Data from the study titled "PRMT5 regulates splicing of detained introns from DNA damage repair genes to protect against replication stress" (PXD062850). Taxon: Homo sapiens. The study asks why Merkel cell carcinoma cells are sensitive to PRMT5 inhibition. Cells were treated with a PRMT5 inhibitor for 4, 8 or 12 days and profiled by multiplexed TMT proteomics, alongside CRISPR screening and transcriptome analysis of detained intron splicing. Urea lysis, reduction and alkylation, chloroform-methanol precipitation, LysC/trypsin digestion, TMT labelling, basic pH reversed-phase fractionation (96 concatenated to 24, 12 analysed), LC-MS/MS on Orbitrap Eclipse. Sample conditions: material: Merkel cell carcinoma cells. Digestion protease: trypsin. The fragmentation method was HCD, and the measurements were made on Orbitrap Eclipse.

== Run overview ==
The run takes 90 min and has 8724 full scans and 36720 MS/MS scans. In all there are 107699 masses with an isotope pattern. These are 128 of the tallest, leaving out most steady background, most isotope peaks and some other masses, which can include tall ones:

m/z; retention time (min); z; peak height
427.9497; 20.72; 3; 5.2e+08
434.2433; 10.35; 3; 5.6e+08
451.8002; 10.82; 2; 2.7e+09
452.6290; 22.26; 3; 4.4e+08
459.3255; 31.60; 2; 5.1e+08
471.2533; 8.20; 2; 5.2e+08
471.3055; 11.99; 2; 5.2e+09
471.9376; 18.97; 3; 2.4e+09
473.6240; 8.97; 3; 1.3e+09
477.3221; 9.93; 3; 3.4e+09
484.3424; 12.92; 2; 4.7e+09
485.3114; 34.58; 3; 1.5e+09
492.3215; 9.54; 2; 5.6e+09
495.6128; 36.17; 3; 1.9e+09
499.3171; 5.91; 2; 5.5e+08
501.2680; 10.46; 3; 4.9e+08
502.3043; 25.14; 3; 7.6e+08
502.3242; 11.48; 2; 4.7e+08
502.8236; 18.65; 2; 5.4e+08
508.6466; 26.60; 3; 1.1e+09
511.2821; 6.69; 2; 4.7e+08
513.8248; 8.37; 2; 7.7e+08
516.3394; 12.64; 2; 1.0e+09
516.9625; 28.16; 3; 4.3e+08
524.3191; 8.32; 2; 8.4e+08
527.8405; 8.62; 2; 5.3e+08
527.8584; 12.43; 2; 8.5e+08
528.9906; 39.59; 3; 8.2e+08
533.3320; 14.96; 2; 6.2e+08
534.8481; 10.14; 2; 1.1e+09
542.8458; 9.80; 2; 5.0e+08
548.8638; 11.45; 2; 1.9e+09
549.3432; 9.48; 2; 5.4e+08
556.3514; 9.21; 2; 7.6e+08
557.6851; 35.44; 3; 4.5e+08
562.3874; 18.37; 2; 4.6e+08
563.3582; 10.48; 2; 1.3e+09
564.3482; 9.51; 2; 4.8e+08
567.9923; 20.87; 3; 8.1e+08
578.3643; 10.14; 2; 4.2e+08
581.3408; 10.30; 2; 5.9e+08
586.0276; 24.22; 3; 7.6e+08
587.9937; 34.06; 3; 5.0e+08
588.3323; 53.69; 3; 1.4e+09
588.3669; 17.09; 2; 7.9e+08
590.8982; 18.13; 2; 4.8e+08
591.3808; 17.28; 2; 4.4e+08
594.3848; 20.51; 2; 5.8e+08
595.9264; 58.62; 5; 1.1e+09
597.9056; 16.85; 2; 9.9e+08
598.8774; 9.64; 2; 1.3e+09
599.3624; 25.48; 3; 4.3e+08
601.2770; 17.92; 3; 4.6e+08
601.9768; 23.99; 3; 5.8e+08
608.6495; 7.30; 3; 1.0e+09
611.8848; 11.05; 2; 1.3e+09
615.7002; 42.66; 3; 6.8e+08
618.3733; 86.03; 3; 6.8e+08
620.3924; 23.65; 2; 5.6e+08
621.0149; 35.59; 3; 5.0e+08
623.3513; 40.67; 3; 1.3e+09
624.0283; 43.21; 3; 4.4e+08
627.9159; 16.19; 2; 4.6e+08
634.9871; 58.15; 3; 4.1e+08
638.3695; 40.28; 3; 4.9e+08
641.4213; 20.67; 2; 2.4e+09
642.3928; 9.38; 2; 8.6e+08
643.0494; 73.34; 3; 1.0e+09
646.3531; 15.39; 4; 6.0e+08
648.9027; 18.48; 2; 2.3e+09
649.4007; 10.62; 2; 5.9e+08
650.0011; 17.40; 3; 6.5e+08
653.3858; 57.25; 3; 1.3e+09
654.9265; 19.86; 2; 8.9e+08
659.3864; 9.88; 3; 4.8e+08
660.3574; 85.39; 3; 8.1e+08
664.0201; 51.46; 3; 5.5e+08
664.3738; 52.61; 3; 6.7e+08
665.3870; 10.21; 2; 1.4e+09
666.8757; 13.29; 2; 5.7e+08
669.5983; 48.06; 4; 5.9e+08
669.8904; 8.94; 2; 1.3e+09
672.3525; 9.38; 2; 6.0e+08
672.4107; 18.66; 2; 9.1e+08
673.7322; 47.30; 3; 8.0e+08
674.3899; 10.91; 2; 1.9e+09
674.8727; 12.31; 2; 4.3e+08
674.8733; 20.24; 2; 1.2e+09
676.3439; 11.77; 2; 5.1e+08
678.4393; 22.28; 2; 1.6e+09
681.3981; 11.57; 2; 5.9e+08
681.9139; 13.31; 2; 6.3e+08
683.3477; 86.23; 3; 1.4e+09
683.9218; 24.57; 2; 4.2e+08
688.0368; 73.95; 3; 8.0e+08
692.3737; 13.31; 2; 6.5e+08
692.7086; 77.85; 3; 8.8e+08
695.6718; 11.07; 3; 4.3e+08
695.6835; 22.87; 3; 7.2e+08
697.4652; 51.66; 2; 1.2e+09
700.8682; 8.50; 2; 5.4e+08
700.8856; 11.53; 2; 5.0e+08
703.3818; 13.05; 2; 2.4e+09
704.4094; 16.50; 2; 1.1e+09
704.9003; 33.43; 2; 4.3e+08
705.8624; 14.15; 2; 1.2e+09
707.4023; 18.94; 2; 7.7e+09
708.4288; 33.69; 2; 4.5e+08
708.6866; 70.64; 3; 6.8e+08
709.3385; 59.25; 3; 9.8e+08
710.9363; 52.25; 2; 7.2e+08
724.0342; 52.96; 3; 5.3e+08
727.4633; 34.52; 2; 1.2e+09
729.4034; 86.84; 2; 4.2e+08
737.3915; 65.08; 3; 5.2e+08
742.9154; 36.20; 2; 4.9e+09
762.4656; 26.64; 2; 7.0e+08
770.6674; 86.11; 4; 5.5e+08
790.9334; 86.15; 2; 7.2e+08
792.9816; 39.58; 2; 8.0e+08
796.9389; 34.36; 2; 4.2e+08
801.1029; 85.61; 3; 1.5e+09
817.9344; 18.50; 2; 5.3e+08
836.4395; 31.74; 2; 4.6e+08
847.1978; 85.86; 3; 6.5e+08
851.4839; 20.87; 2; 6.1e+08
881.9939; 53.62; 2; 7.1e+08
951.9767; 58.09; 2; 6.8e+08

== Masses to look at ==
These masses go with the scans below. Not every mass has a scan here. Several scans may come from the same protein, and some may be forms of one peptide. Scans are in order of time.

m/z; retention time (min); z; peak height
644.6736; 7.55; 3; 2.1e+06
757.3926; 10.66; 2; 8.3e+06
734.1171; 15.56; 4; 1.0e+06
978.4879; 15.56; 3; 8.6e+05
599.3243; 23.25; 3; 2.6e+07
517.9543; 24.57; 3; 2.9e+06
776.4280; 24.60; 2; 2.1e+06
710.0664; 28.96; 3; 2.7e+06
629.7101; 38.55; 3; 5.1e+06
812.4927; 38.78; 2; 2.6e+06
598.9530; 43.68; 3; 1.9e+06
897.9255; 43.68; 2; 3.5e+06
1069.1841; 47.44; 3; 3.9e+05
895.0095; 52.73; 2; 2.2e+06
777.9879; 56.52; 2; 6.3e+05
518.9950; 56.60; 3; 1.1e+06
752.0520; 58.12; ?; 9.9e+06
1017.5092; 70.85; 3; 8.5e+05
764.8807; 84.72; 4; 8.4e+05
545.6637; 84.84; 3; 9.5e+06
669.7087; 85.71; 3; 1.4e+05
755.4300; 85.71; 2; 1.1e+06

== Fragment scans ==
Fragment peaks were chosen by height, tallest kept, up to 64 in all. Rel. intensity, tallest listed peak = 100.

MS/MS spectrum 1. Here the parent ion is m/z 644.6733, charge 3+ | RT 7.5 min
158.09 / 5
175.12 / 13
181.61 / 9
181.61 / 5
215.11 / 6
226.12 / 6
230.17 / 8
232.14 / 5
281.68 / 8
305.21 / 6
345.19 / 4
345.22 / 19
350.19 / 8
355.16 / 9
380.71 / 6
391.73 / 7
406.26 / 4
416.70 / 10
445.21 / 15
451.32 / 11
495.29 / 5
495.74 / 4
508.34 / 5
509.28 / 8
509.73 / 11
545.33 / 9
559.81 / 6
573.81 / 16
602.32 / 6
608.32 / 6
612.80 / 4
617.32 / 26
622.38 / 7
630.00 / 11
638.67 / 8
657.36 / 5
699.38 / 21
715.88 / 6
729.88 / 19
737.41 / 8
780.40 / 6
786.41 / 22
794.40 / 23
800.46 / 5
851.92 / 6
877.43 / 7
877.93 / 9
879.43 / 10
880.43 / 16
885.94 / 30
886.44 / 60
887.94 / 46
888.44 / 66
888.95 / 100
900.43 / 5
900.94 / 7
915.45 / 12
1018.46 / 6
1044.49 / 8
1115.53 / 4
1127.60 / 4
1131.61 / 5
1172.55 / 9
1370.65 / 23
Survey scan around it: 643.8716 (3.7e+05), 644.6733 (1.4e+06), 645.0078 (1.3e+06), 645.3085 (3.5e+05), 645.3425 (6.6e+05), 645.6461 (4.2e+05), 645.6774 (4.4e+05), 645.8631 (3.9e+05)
Peak assignments: {"175.12": "y1", "232.14": "y2", "345.22": "y3", "602.32": "y5", "699.38": "y6", "350.19": "y6++", "786.41": "y7", "915.45": "y8", "1044.49": "y9", "1115.53": "y10", "1172.55": "y11", "1370.65": "y13", "406.26": "b1", "281.68": "b2++", "509.28": "b7++", "573.81": "b8++", "617.32": "b9++", "729.88": "b11++", "794.40": "b12++", "158.09": "y1-NH3", "215.11": "y2-NH3", "545.33": "b2-NH3", "800.46": "b5-NH3", "608.32": "b9-H2O++", "638.67": "p-H2O+++", "355.16": "int(PQE)", "305.21": "cleaved tag"}
Match: (+304.21)-TRPTGAEESPQELGR
Confidence in the match: near certain
Other contenders: -
Protein: Protein FAM184B (FAM184B, Q9ULE4)

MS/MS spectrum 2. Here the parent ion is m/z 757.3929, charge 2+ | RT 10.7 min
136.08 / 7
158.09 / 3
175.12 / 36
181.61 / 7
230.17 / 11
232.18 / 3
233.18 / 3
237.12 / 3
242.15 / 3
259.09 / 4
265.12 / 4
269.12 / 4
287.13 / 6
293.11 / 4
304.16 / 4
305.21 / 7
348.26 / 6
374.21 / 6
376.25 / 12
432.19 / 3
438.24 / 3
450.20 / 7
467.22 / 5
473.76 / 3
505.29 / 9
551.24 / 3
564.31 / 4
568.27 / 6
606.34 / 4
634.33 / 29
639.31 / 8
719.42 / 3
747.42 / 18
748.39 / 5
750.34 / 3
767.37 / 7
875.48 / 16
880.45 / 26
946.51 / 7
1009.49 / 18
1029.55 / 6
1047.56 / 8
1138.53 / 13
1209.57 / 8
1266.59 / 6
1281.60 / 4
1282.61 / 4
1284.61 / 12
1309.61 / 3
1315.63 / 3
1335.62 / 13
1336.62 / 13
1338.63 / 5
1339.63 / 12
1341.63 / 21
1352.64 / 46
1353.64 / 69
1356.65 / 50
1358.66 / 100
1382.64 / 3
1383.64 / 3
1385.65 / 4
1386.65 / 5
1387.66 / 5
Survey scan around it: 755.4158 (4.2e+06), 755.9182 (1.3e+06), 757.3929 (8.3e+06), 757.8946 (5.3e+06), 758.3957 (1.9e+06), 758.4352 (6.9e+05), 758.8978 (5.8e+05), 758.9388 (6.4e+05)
Peak assignments: {"175.12": "y1", "304.16": "y2", "467.22": "y3", "568.27": "y4", "639.31": "y5", "767.37": "y6", "880.45": "y7", "1009.49": "y8", "1138.53": "y9", "376.25": "b1", "505.29": "b2", "634.33": "b3", "747.42": "b4", "875.48": "b5", "946.51": "b6", "1047.56": "b7", "158.09": "y1-NH3", "287.13": "y2-NH3", "450.20": "y3-NH3", "551.24": "y4-NH3", "750.34": "y6-NH3", "1029.55": "b7-H2O", "348.26": "a1", "606.34": "a3", "719.42": "a4", "748.39": "p-H2O++", "136.08": "imm(Y)", "305.21": "cleaved tag"}
Match: (+304.21)-AEELQATYER
Confidence in the match: near certain
Other contenders: -
Protein: Protein FAM184B (FAM184B, Q9ULE4)

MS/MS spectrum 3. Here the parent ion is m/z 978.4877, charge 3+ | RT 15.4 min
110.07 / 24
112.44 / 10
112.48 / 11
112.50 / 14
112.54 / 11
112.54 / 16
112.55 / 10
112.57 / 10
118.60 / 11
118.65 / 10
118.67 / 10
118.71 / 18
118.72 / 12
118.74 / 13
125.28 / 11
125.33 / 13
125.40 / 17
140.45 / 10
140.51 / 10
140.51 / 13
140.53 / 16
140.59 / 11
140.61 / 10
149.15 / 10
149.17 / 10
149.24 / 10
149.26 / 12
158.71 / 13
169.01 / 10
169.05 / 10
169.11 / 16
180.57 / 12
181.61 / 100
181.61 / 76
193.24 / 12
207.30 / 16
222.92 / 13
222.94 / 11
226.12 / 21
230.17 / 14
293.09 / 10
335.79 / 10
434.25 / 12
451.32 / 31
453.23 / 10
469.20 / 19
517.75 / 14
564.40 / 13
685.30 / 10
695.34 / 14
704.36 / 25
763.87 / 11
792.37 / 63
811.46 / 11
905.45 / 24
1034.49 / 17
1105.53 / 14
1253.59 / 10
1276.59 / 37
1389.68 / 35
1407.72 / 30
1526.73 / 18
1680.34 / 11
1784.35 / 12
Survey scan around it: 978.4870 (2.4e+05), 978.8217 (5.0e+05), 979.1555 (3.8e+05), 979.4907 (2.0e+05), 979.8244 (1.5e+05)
Peak assignments: {"451.32": "y1", "564.40": "y2", "811.46": "y4", "1407.72": "y9", "704.36": "y9++", "434.25": "b1", "792.37": "b4", "905.45": "b5", "1034.49": "b6", "1105.53": "b7", "1276.59": "b9", "1389.68": "b10", "1526.73": "b11", "763.87": "b11++", "469.20": "int(PQQD)", "110.07": "imm(H)"}
Match: (+304.21)-EENDLEAGNLHPQQDQSC(+57.02)LK(+304.21)
Confidence in the match: near certain
Other contenders: -
Protein: Protein FAM184B (FAM184B, Q9ULE4)

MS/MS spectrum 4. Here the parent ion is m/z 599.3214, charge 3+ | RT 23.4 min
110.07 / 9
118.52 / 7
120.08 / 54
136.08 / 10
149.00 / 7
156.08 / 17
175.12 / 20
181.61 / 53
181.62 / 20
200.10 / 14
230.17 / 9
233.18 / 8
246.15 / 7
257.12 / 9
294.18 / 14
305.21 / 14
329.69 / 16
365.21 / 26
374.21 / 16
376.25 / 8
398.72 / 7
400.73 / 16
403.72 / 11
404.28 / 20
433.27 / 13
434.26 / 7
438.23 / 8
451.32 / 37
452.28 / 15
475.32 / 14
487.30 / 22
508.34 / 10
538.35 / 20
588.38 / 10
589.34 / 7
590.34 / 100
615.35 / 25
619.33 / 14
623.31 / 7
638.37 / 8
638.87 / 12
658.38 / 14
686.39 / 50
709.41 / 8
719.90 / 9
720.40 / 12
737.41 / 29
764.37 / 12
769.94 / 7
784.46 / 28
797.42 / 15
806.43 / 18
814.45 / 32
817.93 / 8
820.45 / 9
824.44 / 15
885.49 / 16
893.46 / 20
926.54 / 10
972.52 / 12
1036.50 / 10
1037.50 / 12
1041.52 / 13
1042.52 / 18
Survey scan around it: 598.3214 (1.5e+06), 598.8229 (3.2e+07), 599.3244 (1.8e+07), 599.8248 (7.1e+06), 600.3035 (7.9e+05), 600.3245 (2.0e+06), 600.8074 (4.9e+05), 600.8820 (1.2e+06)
Peak assignments: {"175.12": "y1", "246.15": "y2", "374.21": "y3", "487.30": "y4", "615.35": "y5", "686.39": "y6", "814.45": "y7", "885.49": "y8", "972.52": "y9", "404.28": "b1", "475.32": "b2", "590.34": "b3", "737.41": "b4", "824.44": "b5", "797.42": "y7-NH3", "1042.52": "y10-NH3", "806.43": "b5-H2O", "893.46": "b6-H2O", "709.41": "a4", "200.10": "int(AQ)", "120.08": "imm(F)", "305.21": "cleaved tag"}
Match: (+304.21)-VADFSSAQAQLQAR
Confidence in the match: near certain
Other contenders: -
Protein: Protein FAM184B (FAM184B, Q9ULE4)

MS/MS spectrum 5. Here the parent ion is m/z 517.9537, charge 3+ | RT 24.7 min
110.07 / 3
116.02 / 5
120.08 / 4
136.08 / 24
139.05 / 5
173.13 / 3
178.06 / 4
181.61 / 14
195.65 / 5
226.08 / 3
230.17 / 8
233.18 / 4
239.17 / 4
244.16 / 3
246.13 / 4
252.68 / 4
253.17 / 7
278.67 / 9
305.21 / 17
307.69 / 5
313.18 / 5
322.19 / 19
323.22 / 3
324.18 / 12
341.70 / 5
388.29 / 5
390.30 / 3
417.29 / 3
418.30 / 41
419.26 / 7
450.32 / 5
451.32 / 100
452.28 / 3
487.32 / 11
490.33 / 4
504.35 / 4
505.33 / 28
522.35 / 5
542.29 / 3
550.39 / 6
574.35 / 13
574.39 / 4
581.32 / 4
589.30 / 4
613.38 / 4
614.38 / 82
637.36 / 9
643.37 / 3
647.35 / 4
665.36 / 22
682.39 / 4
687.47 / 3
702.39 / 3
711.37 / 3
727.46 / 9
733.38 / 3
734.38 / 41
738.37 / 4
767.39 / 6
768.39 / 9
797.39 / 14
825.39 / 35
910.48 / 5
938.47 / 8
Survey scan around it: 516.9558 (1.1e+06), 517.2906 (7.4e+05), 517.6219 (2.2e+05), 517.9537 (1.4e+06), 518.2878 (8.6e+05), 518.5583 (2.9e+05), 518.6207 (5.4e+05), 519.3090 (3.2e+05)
Peak assignments: {"451.32": "y1", "614.38": "y2", "307.69": "y2++", "727.46": "y3", "418.30": "b1", "505.33": "b2", "665.36": "b3", "825.39": "b4", "938.47": "b5", "487.32": "b2-H2O", "647.35": "b3-H2O", "390.30": "a1", "637.36": "a3", "797.39": "a4", "910.48": "a5", "136.08": "imm(Y)", "305.21": "cleaved tag"}
Match: (+304.21)-LSC(+57.02)C(+57.02)LYK(+304.21)
Confidence in the match: near certain
Other contenders: -
Protein: ATPase MORC2 (MORC2, Q9Y6X9)

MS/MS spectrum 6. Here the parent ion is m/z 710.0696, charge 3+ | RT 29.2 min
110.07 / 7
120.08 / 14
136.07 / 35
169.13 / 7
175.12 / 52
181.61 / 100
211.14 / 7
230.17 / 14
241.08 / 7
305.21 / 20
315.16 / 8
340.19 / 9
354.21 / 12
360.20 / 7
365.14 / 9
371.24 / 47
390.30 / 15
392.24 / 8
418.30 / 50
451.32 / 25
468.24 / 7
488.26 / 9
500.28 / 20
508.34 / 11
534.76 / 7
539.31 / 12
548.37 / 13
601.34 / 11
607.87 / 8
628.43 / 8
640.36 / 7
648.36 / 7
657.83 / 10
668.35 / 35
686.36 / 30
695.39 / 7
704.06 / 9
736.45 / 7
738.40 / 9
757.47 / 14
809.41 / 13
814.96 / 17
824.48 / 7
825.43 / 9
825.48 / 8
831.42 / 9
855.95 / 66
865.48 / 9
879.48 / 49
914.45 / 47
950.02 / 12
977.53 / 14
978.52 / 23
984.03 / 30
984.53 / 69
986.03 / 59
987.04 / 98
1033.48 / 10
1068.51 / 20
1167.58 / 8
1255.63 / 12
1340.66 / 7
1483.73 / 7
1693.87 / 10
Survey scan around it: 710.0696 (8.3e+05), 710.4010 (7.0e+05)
Peak assignments: {"175.12": "y1", "371.24": "y3", "500.28": "y4", "315.16": "y5++", "914.45": "y8", "686.36": "y12++", "855.95": "y15++", "418.30": "b1", "628.43": "b3", "757.47": "b4", "607.87": "b8++", "814.96": "b12++", "879.48": "b13++", "354.21": "y3-NH3", "1255.63": "y11-NH3", "1483.73": "y13-NH3", "1693.87": "y15-NH3", "390.30": "a1", "704.06": "p-H2O+++", "340.19": "int(PLE)", "305.21": "cleaved tag"}
Match: (+304.21)-LPLEVTTRPSTEEPVR
Confidence in the match: near certain
Other contenders: -
Protein: ATPase MORC2 (MORC2, Q9Y6X9)

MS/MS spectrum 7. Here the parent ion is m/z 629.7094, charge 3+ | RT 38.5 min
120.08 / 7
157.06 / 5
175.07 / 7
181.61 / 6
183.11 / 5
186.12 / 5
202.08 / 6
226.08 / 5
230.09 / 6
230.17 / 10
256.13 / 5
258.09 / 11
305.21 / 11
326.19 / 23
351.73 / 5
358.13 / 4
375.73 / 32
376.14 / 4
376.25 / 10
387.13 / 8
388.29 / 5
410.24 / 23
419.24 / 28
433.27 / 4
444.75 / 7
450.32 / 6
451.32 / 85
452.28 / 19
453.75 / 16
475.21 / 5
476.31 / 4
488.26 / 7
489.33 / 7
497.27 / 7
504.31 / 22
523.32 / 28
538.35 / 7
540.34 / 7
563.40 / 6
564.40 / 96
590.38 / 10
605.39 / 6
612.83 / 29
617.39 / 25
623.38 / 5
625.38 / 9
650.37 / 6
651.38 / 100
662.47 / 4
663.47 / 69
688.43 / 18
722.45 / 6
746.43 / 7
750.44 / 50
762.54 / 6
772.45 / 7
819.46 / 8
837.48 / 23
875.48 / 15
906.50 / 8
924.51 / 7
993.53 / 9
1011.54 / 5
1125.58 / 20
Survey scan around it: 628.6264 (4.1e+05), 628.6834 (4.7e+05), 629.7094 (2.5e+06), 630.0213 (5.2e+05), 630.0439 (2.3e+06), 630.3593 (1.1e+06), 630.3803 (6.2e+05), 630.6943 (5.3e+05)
Peak assignments: {"451.32": "y1", "564.40": "y2", "663.47": "y3", "762.54": "y4", "452.28": "b1", "523.32": "b2", "651.38": "b3", "750.44": "b4", "837.48": "b5", "924.51": "b6", "1011.54": "b7", "1125.58": "b8", "819.46": "b5-H2O", "906.50": "b6-H2O", "993.53": "b7-H2O", "623.38": "a3", "722.45": "a4", "157.06": "int(SS-H2O)", "175.07": "int(SS)", "202.08": "int(SN)", "376.14": "int(SSSN)", "120.08": "imm(F)", "305.21": "cleaved tag"}
Match: (+304.21)-FAQVSSSNVVLK(+304.21)
Confidence in the match: near certain
Other contenders: -
Protein: Uncharacterized protein C1orf198 (C1orf198, Q9H425)

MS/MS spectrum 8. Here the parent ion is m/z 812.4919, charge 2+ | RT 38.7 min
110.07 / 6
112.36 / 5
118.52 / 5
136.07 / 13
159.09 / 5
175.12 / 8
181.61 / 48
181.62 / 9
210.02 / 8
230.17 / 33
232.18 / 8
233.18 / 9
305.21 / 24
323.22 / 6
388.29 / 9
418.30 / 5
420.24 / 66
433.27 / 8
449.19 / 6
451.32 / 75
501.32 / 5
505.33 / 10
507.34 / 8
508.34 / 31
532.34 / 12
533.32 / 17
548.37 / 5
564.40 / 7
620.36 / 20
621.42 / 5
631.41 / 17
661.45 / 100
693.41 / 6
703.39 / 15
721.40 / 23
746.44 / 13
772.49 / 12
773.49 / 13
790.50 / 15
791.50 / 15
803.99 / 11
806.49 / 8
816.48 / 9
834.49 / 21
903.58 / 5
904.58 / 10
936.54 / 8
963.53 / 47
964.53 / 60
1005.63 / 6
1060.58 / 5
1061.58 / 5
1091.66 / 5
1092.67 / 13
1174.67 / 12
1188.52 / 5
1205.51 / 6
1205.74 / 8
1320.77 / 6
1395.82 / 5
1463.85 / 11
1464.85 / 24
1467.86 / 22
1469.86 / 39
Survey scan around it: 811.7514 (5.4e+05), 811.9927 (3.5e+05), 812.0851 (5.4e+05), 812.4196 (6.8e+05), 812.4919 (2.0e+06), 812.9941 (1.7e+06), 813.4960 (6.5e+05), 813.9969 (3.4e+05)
Peak assignments: {"451.32": "y1", "564.40": "y2", "661.45": "y3", "790.50": "y4", "903.58": "y5", "1091.66": "y7", "420.24": "b1", "533.32": "b2", "620.36": "b3", "721.40": "b4", "834.49": "b5", "963.53": "b6", "1060.58": "b7", "772.49": "y4-H2O", "703.39": "b4-H2O", "816.48": "b5-H2O", "505.33": "a2", "693.41": "a4", "806.49": "a5", "305.21": "cleaved tag", "791.50": "y4 isotope", "1061.58": "b7 isotope"}
Match: (+304.21)-DISTLEPLK(+304.21)
Confidence in the match: likely
Other contenders: (+304.21)-DLSTIEPLK(+304.21) (long shot)
Leucine and isoleucine cannot be told apart here.
Protein: Acidic leucine-rich nuclear phosphoprotein 32 family member B (ANP32B, Q92688) (or a close relative)

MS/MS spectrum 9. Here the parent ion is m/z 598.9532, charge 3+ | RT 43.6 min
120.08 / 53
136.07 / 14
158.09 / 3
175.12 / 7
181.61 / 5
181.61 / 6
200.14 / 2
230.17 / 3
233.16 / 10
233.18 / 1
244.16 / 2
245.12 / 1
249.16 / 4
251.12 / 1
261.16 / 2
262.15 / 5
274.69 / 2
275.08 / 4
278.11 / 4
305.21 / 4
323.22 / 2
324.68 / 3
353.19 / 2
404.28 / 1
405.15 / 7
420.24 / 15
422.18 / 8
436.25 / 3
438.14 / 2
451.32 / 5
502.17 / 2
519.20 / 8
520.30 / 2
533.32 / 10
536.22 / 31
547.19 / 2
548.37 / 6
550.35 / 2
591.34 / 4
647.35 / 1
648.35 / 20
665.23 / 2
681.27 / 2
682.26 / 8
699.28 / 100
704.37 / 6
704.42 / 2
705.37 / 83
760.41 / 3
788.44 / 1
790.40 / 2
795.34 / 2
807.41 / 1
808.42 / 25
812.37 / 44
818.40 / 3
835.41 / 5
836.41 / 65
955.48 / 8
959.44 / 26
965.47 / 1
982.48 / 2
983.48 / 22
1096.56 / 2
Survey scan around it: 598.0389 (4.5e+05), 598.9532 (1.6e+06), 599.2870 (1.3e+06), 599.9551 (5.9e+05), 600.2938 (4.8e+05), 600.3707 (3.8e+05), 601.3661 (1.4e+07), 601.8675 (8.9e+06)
Peak assignments: {"175.12": "y1", "262.15": "y2", "422.18": "y3", "536.22": "y4", "699.28": "y5", "812.37": "y6", "959.44": "y7", "420.24": "b1", "533.32": "b2", "648.35": "b3", "705.37": "b4", "836.41": "b5", "983.48": "b6", "1096.56": "b7", "158.09": "y1-NH3", "245.12": "y2-NH3", "405.15": "y3-NH3", "519.20": "y4-NH3", "681.27": "y5-H2O", "682.26": "y5-NH3", "795.34": "y6-NH3", "818.40": "b5-H2O", "965.47": "b6-H2O", "808.42": "a5", "955.48": "a6", "233.16": "int(FI-CO)", "261.16": "int(FI)", "275.08": "int(NC(+57.02))", "278.11": "int(YN)", "438.14": "int(YNC(+57.02))", "120.08": "imm(F)", "136.07": "imm(Y)", "305.21": "cleaved tag"}
Match: (+304.21)-DLDGMFIYNC(+57.02)SR
Confidence in the match: near certain
Other contenders: -
Protein: ATPase MORC2 (MORC2, Q9Y6X9)

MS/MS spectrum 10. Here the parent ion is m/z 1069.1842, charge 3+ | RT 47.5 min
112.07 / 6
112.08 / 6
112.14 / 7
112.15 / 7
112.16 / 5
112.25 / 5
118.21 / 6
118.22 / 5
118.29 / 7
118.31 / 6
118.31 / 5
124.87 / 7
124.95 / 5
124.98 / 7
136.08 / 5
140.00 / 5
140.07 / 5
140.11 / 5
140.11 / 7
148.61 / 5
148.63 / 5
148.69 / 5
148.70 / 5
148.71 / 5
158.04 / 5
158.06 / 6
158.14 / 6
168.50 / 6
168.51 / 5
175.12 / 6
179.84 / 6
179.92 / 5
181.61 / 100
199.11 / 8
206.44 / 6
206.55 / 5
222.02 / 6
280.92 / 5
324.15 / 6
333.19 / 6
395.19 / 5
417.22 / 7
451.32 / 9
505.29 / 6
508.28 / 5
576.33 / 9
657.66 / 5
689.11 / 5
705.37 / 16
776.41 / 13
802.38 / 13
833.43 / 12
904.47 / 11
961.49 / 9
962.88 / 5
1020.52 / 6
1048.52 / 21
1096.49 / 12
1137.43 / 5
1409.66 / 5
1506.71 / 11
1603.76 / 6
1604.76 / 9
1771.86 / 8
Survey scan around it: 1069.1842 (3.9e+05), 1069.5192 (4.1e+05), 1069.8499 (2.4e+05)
Peak assignments: {"175.12": "y1", "333.19": "y3", "1096.49": "y10", "1409.66": "y13", "1506.71": "y14", "1603.76": "y15", "802.38": "y15++", "1771.86": "y17", "505.29": "b2", "576.33": "b3", "705.37": "b4", "776.41": "b5", "833.43": "b6", "904.47": "b7", "961.49": "b8", "1048.52": "b9", "1020.52": "a9", "324.15": "int(PPE)", "395.19": "int(APPE)", "508.28": "int(PPEAL)", "1604.76": "y15 isotope"}
Match: (+304.21)-AEAEAGAGSPTSTPAPPEALSSEMSELSAR
Confidence in the match: near certain
Other contenders: -
Protein: Calmodulin-regulated spectrin-associated protein 3 (CAMSAP3, Q9P1Y5)

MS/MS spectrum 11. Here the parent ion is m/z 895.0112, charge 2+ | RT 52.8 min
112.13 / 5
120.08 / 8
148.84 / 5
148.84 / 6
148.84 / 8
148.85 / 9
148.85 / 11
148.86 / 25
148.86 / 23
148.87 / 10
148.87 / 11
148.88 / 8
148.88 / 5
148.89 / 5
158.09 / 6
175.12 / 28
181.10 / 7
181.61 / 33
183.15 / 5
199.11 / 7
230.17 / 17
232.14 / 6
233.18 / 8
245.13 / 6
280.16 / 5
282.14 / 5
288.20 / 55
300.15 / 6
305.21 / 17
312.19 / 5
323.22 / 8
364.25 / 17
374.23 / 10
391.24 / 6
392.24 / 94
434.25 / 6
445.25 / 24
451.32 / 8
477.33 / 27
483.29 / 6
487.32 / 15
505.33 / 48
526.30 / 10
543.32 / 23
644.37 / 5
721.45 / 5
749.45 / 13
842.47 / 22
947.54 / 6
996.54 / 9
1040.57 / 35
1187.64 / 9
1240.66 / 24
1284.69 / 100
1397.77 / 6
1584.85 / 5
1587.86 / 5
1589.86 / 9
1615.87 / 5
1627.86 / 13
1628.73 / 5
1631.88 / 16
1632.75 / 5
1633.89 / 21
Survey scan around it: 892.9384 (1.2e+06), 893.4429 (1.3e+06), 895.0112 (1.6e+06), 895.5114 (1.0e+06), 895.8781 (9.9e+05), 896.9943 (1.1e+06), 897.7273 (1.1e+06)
Peak assignments: {"175.12": "y1", "232.14": "y2", "543.32": "y5", "644.37": "y6", "842.47": "y8", "1040.57": "y10", "1187.64": "y11", "1284.69": "y12", "1397.77": "y13", "392.24": "b1", "505.33": "b2", "749.45": "b4", "947.54": "b6", "158.09": "y1-NH3", "526.30": "y5-NH3", "487.32": "b2-H2O", "364.25": "a1", "477.33": "a2", "721.45": "a4", "181.10": "int(PT-H2O)", "199.11": "int(PT)", "245.13": "int(PF)", "282.14": "int(TPT-H2O)", "300.15": "int(TPT)", "312.19": "int(TPL)", "120.08": "imm(F)", "305.21": "cleaved tag"}
Match: (+304.21)-SIPFPTPTTPLTGR
Confidence in the match: near certain
Other contenders: -
Protein: Ubiquitin-associated protein 2-like (UBAP2L, Q14157)

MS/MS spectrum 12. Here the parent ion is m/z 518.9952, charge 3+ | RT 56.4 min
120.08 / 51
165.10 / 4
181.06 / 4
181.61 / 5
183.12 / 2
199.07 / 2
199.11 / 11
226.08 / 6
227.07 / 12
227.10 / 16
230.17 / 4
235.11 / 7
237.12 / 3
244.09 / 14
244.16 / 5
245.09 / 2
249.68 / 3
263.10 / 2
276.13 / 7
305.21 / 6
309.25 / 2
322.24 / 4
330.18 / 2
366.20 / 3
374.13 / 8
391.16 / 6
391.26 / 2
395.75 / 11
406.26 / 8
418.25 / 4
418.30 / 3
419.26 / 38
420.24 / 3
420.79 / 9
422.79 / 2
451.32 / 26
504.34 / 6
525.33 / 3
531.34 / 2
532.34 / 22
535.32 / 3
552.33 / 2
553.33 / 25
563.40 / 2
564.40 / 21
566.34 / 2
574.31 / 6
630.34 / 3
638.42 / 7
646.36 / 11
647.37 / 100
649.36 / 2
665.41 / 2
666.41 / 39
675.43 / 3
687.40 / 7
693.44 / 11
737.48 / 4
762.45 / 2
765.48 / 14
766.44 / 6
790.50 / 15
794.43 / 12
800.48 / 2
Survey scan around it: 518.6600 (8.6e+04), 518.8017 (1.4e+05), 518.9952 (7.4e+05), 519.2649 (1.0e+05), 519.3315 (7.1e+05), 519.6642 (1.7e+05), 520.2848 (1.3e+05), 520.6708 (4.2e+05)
Peak assignments: {"451.32": "y1", "564.40": "y2", "693.44": "y3", "790.50": "y4", "395.75": "y4++", "406.26": "b1", "553.33": "b2", "666.41": "b3", "765.48": "b4", "675.43": "y3-H2O", "535.32": "b2-H2O", "525.33": "a2", "638.42": "a3", "737.48": "a4", "120.08": "imm(F)", "305.21": "cleaved tag"}
Match: (+304.21)-TFLVPEIK(+304.21)
Confidence in the match: near certain
Other contenders: -
Protein: Calmodulin-regulated spectrin-associated protein 3 (CAMSAP3, Q9P1Y5)

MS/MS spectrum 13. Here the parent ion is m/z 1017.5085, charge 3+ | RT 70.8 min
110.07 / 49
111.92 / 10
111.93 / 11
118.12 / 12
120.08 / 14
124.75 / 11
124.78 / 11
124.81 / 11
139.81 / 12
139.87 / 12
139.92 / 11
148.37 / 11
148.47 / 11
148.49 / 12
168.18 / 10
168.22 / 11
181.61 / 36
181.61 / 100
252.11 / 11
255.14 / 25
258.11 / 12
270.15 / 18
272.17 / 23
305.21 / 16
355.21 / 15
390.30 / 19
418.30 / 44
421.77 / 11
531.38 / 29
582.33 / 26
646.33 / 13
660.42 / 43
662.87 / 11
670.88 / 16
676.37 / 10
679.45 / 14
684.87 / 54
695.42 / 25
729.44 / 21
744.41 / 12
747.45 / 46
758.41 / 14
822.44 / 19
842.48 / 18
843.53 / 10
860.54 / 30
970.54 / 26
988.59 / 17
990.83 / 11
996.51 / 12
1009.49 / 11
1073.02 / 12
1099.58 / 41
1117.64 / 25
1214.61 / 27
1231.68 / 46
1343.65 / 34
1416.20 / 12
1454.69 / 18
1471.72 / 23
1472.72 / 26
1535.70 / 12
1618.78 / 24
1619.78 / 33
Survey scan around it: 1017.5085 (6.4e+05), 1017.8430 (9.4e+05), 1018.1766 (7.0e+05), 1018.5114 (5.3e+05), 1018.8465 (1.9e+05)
Peak assignments: {"272.17": "y2", "646.33": "y6", "1535.70": "y13", "418.30": "b1", "531.38": "b2", "660.42": "b3", "747.45": "b4", "860.54": "b5", "988.59": "b6", "1117.64": "b7", "1231.68": "b8", "684.87": "b9++", "758.41": "b10++", "822.44": "b11++", "1073.02": "b15++", "255.14": "y2-NH3", "355.21": "y3-CH4SO", "582.33": "y6-CH4SO", "695.42": "y7-CH4SO", "842.48": "y8-CH4SO", "970.54": "y9-CH4SO", "1099.58": "y10-CH4SO", "1214.61": "y11-CH4SO", "1343.65": "y12-CH4SO", "1471.72": "y13-CH4SO", "1618.78": "y14-CH4SO", "729.44": "b4-H2O", "676.37": "b9-NH3++", "390.30": "a1", "252.11": "int(NH)", "258.11": "int(QE)", "110.07": "imm(H)", "120.08": "imm(F)", "305.21": "cleaved tag", "1472.72": "y13-CH4SO isotope", "1619.78": "y14-CH4SO isotope"}
Match: (+304.21)-LLESLQENHFQEDEQFLGAVM(+15.99)PR
Confidence in the match: near certain
Other contenders: -
Protein: Selenide, water dikinase 1 (SEPHS1, P49903)

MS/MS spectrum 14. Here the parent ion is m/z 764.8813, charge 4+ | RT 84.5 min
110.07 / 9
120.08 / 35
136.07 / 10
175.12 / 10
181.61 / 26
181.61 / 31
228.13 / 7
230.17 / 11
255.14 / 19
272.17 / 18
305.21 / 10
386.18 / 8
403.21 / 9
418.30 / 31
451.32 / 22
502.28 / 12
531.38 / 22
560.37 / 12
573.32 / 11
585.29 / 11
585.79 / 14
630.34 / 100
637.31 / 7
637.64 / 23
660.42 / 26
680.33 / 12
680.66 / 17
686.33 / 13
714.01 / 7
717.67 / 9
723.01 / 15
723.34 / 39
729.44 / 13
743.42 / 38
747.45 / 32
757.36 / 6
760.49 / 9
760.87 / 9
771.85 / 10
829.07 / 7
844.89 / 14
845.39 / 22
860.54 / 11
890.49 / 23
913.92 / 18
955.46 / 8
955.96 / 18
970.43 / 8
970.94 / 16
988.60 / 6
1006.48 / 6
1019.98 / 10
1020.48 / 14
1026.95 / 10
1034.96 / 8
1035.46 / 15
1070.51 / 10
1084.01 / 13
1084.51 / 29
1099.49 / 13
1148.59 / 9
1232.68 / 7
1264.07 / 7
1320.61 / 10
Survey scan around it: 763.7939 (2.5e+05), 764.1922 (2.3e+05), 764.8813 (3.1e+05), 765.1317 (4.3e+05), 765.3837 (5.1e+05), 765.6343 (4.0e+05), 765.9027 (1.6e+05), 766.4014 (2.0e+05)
Relative to scan 13, the neutral mass is about 5.99 Da heavier. Recurring here: that scan's b1, b2, b3, b4, b5, b6 and y2.
Peak assignments: {"175.12": "y1", "272.17": "y2", "403.21": "y3", "502.28": "y4", "573.32": "y5", "630.34": "y6", "743.42": "y7", "890.49": "y8", "585.29": "y10++", "844.89": "y14++", "970.43": "y16++", "1034.96": "y17++", "418.30": "b1", "531.38": "b2", "660.42": "b3", "747.45": "b4", "860.54": "b5", "988.60": "b6", "1019.98": "b14++", "1084.01": "b15++", "255.14": "y2-NH3", "386.18": "y3-NH3", "729.44": "b4-H2O", "228.13": "int(GAV)", "110.07": "imm(H)", "120.08": "imm(F)", "305.21": "cleaved tag", "585.79": "y10++ isotope", "845.39": "y14++ isotope", "970.94": "y16++ isotope", "1020.48": "b14++ isotope", "1035.46": "y17++ isotope", "1084.51": "b15++ isotope"}
Match: (+304.21)-LLESLQENHFQEDEQFLGAVMPR and a sodium ion in place of a proton (+21.982 Da), position not fixed by the fragments
Confidence in the match: very likely
Other contenders: -
Protein: Selenide, water dikinase 1 (SEPHS1, P49903)

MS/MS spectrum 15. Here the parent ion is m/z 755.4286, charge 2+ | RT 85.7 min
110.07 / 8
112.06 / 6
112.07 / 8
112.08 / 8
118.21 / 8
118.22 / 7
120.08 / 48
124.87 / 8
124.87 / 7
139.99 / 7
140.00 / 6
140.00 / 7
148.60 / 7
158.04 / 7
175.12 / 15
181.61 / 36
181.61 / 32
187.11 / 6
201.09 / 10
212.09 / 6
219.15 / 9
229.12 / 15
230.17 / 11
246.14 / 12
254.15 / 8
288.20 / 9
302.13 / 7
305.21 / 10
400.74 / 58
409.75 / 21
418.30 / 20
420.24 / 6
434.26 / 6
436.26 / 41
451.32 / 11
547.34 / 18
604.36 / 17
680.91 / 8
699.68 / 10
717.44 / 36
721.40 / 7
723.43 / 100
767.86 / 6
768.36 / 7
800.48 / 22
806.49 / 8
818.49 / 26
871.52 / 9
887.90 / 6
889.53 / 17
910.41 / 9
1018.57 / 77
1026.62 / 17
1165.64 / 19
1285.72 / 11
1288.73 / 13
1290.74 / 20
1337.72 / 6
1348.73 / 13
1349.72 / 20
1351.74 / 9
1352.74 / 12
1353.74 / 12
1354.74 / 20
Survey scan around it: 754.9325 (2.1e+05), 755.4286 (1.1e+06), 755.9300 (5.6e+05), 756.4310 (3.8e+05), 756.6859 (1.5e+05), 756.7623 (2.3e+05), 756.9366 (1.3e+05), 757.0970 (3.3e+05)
Peak assignments: {"246.14": "y2", "418.30": "b1", "547.34": "b2", "604.36": "b3", "717.44": "b4", "818.49": "b5", "889.53": "b6", "1018.57": "b7", "1165.64": "b8", "229.12": "y2-NH3", "800.48": "b5-H2O", "871.52": "b6-H2O", "302.13": "int(TAE)", "120.08": "imm(F)", "305.21": "cleaved tag"}
Match: (+304.21)-IEGLTAEFVNL
Confidence in the match: near certain
Other contenders: -
Protein: Acidic leucine-rich nuclear phosphoprotein 32 family member B (ANP32B, Q92688)

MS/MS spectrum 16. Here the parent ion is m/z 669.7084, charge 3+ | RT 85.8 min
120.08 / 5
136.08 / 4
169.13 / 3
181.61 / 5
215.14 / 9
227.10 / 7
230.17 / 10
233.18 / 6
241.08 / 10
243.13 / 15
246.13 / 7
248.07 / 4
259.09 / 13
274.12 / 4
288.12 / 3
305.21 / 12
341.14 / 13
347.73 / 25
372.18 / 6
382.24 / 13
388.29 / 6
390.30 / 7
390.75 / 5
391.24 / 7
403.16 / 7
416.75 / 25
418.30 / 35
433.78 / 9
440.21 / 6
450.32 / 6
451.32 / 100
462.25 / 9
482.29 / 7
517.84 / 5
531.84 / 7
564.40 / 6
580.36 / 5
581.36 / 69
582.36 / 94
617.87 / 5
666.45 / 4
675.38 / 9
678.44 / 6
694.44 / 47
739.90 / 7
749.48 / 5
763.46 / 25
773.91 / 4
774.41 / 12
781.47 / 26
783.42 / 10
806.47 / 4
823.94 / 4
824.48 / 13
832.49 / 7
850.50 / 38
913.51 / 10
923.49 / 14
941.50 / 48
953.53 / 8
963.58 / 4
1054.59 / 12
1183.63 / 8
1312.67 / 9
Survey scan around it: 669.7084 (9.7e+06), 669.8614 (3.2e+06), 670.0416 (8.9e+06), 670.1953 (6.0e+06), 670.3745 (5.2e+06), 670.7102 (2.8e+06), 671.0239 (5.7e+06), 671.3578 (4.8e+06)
Peak assignments: {"451.32": "y1", "582.36": "y2", "824.48": "y4", "953.53": "y5", "418.30": "b1", "581.36": "b2", "694.44": "b3", "781.47": "b4", "941.50": "b5", "1054.59": "b6", "1183.63": "b7", "1312.67": "b8", "806.47": "y4-H2O", "763.46": "b4-H2O", "923.49": "b5-H2O", "390.30": "a1", "666.45": "a3", "913.51": "a5", "215.14": "int(LE-CO)", "241.08": "int(EE-H2O)", "243.13": "int(LE)", "246.13": "int(C(+57.02)L-CO)", "248.07": "int(SC(+57.02))", "259.09": "int(EE)", "274.12": "int(C(+57.02)L)", "372.18": "int(LEE)", "403.16": "int(C(+57.02)LE)", "136.08": "imm(Y)", "305.21": "cleaved tag"}
Match: (+304.21)-IYLSC(+57.02)LEELMK(+304.21)
Confidence in the match: near certain
Other contenders: -
Protein: Pachytene checkpoint protein 2 homolog (TRIP13, Q15645)

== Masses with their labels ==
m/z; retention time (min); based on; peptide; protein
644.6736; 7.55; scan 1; (+304.21)-TRPTGAEESPQELGR; FAM184B
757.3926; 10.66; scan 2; (+304.21)-AEELQATYER; FAM184B
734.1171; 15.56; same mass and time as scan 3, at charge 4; (+304.21)-EENDLEAGNLHPQQDQSC(+57.02)LK(+304.21); FAM184B
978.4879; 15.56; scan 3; (+304.21)-EENDLEAGNLHPQQDQSC(+57.02)LK(+304.21); FAM184B
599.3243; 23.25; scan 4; (+304.21)-VADFSSAQAQLQAR; FAM184B
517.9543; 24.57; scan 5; (+304.21)-LSC(+57.02)C(+57.02)LYK(+304.21); MORC2
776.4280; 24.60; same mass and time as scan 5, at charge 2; (+304.21)-LSC(+57.02)C(+57.02)LYK(+304.21); MORC2
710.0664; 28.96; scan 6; (+304.21)-LPLEVTTRPSTEEPVR; MORC2
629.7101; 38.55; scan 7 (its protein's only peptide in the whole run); (+304.21)-FAQVSSSNVVLK(+304.21); C1orf198 (rests on one peptide)
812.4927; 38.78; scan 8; (+304.21)-DISTLEPLK(+304.21) (I or L uncertain); ANP32B (or a close relative)
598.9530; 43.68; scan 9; (+304.21)-DLDGMFIYNC(+57.02)SR; MORC2
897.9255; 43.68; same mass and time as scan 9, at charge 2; (+304.21)-DLDGMFIYNC(+57.02)SR; MORC2
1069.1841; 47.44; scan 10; (+304.21)-AEAEAGAGSPTSTPAPPEALSSEMSELSAR; CAMSAP3
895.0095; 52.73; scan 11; (+304.21)-SIPFPTPTTPLTGR; UBAP2L
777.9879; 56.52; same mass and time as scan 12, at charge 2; (+304.21)-TFLVPEIK(+304.21); CAMSAP3
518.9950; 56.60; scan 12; (+304.21)-TFLVPEIK(+304.21); CAMSAP3
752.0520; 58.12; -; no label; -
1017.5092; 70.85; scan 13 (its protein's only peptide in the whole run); (+304.21)-LLESLQENHFQEDEQFLGAVM(+15.99)PR; SEPHS1 (rests on one peptide)
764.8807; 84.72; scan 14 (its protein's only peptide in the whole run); (+304.21)-LLESLQENHFQEDEQFLGAVMPR + a sodium ion in place of a proton (+21.982 Da) (site open); SEPHS1 (rests on one peptide)
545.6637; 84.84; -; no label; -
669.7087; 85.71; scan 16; (+304.21)-IYLSC(+57.02)LEELMK(+304.21); TRIP13
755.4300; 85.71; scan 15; (+304.21)-IEGLTAEFVNL; ANP32B

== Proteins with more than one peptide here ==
- Scans 1, 2, 3 and 4: 4 peptides of Protein FAM184B (FAM184B, Q9ULE4). These scans cover residues 218-227, 359-378, 509-523 and 869-882 of its 1060 residues.
- Scans 5, 6 and 9: 3 peptides of ATPase MORC2 (MORC2, Q9Y6X9). These scans cover residues 267-273, 378-389 and 593-608 of its 1032 residues.
- Scans 8 and 15: 2 peptides of Acidic leucine-rich nuclear phosphoprotein 32 family member B (ANP32B, Q92688). These scans cover residues 34-44 and 102-110 of its 251 residues. 1 of the peptides could also come from a close relative.
- Scans 10 and 12: 2 peptides of Calmodulin-regulated spectrin-associated protein 3 (CAMSAP3, Q9P1Y5). These scans cover residues 15-22 and 577-606 of its 1249 residues.